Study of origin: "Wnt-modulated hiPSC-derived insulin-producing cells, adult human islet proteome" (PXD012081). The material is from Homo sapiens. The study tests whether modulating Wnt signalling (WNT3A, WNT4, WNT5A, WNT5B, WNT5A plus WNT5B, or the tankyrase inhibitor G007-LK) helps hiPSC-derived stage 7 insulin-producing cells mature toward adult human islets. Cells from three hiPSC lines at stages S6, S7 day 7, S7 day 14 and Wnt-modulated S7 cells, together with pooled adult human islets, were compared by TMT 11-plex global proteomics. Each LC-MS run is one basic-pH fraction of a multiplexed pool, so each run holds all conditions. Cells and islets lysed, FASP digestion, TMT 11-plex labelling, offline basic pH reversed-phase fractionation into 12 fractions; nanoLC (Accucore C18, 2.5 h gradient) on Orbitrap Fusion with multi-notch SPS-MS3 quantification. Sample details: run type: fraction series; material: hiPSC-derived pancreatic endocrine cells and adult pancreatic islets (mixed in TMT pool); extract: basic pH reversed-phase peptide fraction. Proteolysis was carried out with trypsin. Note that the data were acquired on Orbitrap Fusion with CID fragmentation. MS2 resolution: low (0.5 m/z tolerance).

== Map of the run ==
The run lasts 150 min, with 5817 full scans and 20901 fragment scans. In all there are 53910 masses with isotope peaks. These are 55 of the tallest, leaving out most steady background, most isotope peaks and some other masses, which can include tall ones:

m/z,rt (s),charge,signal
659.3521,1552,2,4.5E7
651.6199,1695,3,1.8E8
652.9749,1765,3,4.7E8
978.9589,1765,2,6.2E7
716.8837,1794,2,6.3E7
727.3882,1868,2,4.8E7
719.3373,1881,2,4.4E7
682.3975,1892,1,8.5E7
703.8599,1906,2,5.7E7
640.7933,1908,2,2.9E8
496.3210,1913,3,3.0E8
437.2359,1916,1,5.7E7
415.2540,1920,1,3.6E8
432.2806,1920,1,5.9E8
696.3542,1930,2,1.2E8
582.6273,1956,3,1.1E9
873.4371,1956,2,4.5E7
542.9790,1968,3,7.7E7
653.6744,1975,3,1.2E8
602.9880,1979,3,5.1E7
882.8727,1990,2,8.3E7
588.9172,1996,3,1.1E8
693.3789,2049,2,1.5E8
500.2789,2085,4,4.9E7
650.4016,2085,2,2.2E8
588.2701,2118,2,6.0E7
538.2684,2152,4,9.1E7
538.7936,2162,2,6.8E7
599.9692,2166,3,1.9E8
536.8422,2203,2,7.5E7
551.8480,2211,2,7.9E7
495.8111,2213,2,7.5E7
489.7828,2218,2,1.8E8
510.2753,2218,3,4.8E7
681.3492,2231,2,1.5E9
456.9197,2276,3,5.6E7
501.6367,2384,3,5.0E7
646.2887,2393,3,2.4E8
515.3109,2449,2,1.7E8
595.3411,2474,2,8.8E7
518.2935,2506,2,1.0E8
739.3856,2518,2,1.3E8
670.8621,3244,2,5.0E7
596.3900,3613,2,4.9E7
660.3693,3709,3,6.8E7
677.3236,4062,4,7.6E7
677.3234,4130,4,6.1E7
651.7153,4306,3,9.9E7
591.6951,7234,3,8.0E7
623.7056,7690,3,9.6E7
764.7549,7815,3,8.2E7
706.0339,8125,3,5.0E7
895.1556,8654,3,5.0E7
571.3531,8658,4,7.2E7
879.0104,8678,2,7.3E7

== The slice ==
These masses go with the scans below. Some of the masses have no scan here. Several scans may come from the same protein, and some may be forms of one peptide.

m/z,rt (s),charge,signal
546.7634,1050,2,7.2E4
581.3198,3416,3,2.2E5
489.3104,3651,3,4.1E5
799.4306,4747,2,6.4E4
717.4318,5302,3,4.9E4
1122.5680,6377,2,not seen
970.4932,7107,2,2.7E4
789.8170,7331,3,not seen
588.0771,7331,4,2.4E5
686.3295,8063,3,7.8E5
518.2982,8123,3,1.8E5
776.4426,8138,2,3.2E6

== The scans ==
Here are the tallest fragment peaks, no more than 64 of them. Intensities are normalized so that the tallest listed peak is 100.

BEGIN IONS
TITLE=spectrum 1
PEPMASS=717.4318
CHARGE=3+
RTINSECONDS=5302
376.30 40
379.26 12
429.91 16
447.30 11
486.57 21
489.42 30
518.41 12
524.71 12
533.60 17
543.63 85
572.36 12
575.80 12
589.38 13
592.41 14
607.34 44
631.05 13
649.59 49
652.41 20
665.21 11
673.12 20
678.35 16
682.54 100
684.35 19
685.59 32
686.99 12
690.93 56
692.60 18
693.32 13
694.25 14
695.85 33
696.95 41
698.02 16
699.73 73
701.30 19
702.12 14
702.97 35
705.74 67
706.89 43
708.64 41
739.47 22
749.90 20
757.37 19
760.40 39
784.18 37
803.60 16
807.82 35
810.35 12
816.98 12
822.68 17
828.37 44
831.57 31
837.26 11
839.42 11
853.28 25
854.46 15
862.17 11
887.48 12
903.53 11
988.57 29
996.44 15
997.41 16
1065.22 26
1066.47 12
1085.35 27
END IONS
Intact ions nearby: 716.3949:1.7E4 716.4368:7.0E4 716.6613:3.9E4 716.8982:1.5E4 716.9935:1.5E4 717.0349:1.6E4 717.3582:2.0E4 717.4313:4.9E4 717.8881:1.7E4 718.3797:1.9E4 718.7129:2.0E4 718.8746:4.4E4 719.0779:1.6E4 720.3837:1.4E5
Candidate: (tmt)-K(tmt)AVTLNPDNSYIK(tmt)
Match confidence: high
Competing matches: none
Labelled peaks: 376.30 y1; 379.26 b3++; 429.91 b4++; 489.42 y2; 533.60 y7++; 543.63 b6++; 649.59 b8++; 652.41 y3; 739.47 y4 or b3-H2O; 749.90 b10++; 757.37 b3; 831.57 b11++; 853.28 y5; 854.46 y5 isotope

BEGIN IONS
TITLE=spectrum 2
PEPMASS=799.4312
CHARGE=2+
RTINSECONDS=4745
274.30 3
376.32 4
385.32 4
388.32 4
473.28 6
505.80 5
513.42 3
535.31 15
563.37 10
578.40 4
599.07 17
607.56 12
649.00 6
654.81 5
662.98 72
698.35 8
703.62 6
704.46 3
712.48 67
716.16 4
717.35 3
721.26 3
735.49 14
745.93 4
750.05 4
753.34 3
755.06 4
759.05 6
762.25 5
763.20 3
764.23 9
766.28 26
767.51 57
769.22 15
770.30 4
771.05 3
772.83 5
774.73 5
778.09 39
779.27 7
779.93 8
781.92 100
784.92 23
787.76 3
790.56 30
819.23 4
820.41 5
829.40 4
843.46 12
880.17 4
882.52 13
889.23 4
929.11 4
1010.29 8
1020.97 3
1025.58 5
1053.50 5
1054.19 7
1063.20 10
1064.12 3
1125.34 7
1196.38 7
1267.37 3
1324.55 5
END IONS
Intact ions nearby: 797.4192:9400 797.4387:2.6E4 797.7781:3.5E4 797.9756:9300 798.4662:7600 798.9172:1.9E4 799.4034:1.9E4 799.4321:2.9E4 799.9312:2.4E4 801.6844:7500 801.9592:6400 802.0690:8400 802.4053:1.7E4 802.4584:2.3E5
Candidate: (tmt)-M(ox)NSQNLSTTK(tmt)
Match confidence: low
Competing matches: none
Labelled peaks: 376.32 y1; 473.28 b2-H2O; 790.56 precursor-H2O++; 820.41 b5

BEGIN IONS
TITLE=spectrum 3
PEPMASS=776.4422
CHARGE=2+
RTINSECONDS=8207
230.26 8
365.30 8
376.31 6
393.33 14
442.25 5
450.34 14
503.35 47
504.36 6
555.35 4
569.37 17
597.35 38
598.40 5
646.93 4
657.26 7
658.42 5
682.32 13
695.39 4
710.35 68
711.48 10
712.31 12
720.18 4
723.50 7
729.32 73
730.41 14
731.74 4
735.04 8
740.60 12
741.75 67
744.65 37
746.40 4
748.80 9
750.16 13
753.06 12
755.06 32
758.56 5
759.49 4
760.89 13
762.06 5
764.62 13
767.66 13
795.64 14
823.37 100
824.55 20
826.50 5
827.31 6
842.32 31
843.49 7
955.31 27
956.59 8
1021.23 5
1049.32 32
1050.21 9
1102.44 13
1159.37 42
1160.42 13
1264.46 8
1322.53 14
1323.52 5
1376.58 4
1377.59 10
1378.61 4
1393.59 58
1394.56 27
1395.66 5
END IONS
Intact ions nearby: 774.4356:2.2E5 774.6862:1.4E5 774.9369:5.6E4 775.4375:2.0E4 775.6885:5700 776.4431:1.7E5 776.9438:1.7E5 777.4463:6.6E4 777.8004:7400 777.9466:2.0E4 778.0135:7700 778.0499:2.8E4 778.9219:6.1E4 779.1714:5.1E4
Candidate: (tmt)-YGFLLPESQIR
Match confidence: high
Competing matches: none
Labelled peaks: 365.30 a1 or y6++; 393.33 b1; 450.34 b2; 503.35 y4; 504.36 y4 isotope; 569.37 a3; 597.35 b3; 598.40 b3 isotope; 682.32 a4; 710.35 b4; 711.48 b4 isotope; 712.31 y6-NH3; 729.32 y6; 730.41 y6 isotope; 767.66 precursor-H2O++; 823.37 b5; 824.55 b5 isotope; 842.32 y7; 843.49 y7 isotope; 955.31 y8; 1049.32 b7; 1050.21 b7 isotope; 1102.44 y9; 1159.37 y10; 1160.42 y10 isotope; 1264.46 b9; 1377.59 b10; 1378.61 b10 isotope

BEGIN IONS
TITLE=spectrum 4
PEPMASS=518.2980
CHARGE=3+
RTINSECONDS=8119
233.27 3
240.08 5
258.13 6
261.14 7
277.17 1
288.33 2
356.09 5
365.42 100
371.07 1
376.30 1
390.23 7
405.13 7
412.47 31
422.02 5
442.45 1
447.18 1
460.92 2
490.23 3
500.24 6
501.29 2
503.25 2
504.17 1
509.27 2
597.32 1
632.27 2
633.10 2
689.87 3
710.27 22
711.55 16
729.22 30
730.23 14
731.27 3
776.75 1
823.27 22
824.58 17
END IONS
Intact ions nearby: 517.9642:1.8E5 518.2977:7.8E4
Candidate: (tmt)-YGFLLPESQIR isolated at M+1
Match confidence: high
Competing matches: none
Labelled peaks: 365.42 y6++; 412.47 b5++; 503.25 y4; 632.27 y5; 710.27 b4; 729.22 y6; 730.23 y6 isotope; 823.27 b5

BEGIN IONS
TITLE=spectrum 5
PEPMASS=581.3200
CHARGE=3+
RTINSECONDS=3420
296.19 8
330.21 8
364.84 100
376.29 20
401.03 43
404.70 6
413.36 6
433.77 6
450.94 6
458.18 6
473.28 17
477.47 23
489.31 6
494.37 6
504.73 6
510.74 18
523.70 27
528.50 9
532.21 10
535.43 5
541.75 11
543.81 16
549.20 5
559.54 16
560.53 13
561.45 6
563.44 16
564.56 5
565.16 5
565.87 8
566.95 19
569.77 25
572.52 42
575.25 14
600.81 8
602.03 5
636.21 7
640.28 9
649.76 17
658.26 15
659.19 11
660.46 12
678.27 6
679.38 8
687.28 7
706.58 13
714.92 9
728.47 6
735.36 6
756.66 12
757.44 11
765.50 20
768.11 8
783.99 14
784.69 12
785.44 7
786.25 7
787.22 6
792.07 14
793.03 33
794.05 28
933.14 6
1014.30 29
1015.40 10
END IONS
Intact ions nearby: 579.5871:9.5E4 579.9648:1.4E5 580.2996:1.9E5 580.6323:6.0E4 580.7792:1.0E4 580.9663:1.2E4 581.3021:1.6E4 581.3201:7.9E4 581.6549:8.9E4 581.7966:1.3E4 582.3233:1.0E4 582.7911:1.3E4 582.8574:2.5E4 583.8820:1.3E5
Candidate: (ac)-AVTLDK(tmt)DAYYRR
Match confidence: high
Competing matches: none
Labelled peaks: 296.19 b3-H2O; 364.84 y5++; 401.03 y7+++; 494.37 y3; 510.74 y10+++; 543.81 b8++ or y11+++; 600.81 y7++; 640.28 y4-NH3; 658.26 y8++; 714.92 y9++; 728.47 y5; 765.50 y10++; 784.69 b11++

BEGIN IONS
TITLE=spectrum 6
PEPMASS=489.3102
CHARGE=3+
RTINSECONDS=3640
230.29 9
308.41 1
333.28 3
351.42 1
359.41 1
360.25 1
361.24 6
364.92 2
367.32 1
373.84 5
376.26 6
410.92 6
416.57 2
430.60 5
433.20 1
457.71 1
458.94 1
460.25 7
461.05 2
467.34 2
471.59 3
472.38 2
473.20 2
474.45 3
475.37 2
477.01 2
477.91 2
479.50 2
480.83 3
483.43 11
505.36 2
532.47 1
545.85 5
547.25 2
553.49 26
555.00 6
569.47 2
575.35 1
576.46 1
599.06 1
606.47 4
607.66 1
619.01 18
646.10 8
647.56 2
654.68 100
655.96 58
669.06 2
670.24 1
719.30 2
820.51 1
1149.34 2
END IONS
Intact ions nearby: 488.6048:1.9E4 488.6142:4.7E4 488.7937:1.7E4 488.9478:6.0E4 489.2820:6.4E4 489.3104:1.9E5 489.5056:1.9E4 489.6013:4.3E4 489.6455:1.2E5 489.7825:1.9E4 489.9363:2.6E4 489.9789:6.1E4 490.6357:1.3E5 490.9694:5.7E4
Candidate: (tmt)-ESISSK(tmt)K(tmt)
Match confidence: very low
Competing matches: (tmt)-ETSSVK(tmt)K(tmt) (very low)
Different peptides fit this precursor.
Labelled peaks (best match): 376.26 y1; 410.92 y3++; 483.43 precursor-H2O+++

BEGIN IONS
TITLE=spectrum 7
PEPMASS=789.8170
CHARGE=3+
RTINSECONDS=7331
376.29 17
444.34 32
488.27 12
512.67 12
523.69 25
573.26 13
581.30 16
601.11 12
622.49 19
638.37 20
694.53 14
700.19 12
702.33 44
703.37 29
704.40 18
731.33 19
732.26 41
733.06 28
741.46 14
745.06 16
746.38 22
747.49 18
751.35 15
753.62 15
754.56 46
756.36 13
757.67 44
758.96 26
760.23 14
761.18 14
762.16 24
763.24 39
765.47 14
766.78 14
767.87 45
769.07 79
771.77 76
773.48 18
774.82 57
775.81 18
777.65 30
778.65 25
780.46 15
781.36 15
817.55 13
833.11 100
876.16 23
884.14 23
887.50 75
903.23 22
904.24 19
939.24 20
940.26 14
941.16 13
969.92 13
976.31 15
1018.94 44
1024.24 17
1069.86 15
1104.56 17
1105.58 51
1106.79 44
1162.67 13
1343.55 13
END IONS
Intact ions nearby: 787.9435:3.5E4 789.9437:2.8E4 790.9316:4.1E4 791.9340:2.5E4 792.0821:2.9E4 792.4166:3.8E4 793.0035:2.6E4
Candidate: (tmt)-TPYLGDVAVVVHPGK(tmt)K(tmt)
Match confidence: high
Competing matches: none
Labelled peaks: 444.34 y4++; 512.67 y5++; 523.69 b8++; 573.26 b9++; 622.49 b10++; 746.38 y10++; 780.46 b13-H2O++; 876.16 b6; 887.50 y4; 1018.94 y15++; 1024.24 y5; 1105.58 y6-H2O; 1343.55 b11

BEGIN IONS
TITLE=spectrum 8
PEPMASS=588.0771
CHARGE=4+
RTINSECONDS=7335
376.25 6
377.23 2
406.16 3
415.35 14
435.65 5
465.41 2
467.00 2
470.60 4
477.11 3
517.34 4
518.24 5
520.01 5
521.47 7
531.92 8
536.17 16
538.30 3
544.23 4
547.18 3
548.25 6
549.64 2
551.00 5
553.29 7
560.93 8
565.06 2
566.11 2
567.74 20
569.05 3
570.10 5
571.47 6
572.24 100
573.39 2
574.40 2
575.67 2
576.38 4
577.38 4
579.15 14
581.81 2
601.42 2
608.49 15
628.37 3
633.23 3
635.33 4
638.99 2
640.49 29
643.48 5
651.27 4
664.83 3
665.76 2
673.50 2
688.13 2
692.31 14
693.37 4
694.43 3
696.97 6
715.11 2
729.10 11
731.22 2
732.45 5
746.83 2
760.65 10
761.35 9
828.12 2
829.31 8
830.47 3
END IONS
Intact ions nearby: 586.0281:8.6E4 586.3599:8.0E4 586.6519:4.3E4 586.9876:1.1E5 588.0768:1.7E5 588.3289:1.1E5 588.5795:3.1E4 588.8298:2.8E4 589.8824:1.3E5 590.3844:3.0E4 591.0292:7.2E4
Candidate: (tmt)-LK(tmt)GEM(ox)MDLQHGSLFLR
Match confidence: fairly high
Competing matches: (tmt)-LK(tmt)GEMM(ox)DLQHGSLFLR (very low)
Too few site-determining ions to place the modification firmly.
Labelled peaks (best match): 415.35 y7++; 536.17 y9++; 548.25 y4; 572.24 b11+++; 635.33 y5; 640.49 b7++; 692.31 y6; 693.37 y6 isotope; 760.65 b9++; 829.31 y7; 830.47 y7 isotope

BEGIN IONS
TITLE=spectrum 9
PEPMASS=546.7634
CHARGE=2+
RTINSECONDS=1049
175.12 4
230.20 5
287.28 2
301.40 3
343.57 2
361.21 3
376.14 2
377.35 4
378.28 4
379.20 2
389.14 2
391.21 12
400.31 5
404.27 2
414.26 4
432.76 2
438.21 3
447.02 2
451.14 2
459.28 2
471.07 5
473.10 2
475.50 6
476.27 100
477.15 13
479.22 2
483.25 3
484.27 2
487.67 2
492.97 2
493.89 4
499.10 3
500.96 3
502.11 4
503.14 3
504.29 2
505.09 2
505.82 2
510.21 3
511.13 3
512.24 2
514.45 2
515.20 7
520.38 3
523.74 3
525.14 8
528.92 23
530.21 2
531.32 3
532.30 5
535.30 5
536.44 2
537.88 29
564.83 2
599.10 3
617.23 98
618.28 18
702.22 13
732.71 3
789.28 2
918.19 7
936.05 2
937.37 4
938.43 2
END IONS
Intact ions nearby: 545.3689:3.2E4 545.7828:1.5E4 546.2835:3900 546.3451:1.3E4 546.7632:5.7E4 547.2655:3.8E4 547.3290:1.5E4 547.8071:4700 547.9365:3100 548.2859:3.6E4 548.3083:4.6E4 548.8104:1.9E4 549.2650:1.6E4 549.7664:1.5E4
Candidate: (tmt)-MDPESER
Match confidence: high
Competing matches: none
Labelled peaks: 175.12 y1; 361.21 b1; 391.21 y3; 476.27 b2; 477.15 b2 isotope; 502.11 y4-H2O; 537.88 precursor-H2O++; 617.23 y5; 618.28 y5 isotope; 702.22 b4; 789.28 b5

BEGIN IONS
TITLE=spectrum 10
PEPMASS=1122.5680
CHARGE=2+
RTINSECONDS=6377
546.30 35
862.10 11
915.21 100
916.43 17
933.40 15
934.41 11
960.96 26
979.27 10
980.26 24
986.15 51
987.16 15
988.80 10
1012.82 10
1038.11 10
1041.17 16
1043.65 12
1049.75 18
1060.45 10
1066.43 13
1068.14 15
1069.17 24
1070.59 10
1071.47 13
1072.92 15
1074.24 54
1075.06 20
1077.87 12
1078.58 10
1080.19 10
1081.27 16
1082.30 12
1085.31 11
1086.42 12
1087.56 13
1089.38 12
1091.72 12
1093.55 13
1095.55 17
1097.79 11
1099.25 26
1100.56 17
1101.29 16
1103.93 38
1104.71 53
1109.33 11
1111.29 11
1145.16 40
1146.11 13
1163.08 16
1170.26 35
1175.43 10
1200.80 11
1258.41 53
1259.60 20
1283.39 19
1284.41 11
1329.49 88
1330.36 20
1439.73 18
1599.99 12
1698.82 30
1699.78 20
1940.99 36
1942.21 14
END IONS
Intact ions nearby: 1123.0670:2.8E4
Candidate: (tmt)-GSGDVC(cam)GVLALAPGTNAGDGAR
Match confidence: high
Competing matches: none
Labelled peaks: 546.30 b4 or y6; 862.10 b7; 915.21 y10; 979.27 y21++; 986.15 y11; 987.16 y11 isotope; 1074.24 b9; 1075.06 b9 isotope; 1081.27 y12-H2O; 1082.30 y12-H2O isotope; 1099.25 y12; 1145.16 b10; 1146.11 b10 isotope; 1170.26 y13; 1258.41 b11; 1259.60 b11 isotope; 1283.39 y14; 1284.41 y14 isotope; 1329.49 b12; 1330.36 b12 isotope; 1439.73 y16; 1698.82 y18 or b16

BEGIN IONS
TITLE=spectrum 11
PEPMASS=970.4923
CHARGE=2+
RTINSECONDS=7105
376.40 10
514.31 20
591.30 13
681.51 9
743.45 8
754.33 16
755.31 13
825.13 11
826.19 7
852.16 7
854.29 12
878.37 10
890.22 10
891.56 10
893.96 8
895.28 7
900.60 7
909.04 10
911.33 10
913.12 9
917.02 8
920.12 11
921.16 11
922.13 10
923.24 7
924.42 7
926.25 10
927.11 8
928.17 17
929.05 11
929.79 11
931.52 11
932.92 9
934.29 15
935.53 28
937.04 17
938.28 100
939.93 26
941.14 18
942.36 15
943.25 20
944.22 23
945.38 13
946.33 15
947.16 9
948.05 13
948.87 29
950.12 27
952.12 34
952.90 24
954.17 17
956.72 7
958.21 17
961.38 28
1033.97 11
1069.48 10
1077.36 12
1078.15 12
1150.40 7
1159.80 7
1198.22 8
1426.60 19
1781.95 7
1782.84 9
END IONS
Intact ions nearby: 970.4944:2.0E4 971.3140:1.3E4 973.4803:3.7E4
Candidate: (tmt)-TYTMQGTWVEPELR
Match confidence: fairly high
Competing matches: none
Labelled peaks: 514.31 y4; 854.29 b5; 911.33 b6; 961.38 precursor-H2O++; 1069.48 y9-NH3; 1426.60 b10

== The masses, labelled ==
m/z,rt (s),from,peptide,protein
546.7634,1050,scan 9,(tmt)-MDPESER,PBXIP1
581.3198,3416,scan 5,(ac)-AVTLDK(tmt)DAYYRR,SUPT16H
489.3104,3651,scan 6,(tmt)-ESISSK(tmt)K(tmt) (only a guess),-
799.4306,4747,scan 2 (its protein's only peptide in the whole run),(tmt)-M(ox)NSQNLSTTK(tmt) (only a guess),"WDR89, if the peptide is right (rests on one peptide)"
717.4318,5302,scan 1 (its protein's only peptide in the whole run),(tmt)-K(tmt)AVTLNPDNSYIK(tmt),IFIT5 (rests on one peptide)
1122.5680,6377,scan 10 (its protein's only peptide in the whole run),(tmt)-GSGDVC(cam)GVLALAPGTNAGDGAR,NAT14 (rests on one peptide)
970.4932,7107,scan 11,(tmt)-TYTMQGTWVEPELR,KIF3C
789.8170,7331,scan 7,(tmt)-TPYLGDVAVVVHPGK(tmt)K(tmt),DPYSL5
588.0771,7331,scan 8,(tmt)-LK(tmt)GEM(ox)MDLQHGSLFLR (site uncertain),LDHA
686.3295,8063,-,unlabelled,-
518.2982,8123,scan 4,(tmt)-YGFLLPESQIR isolated at M+1,CPB1
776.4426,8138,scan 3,(tmt)-YGFLLPESQIR,CPB1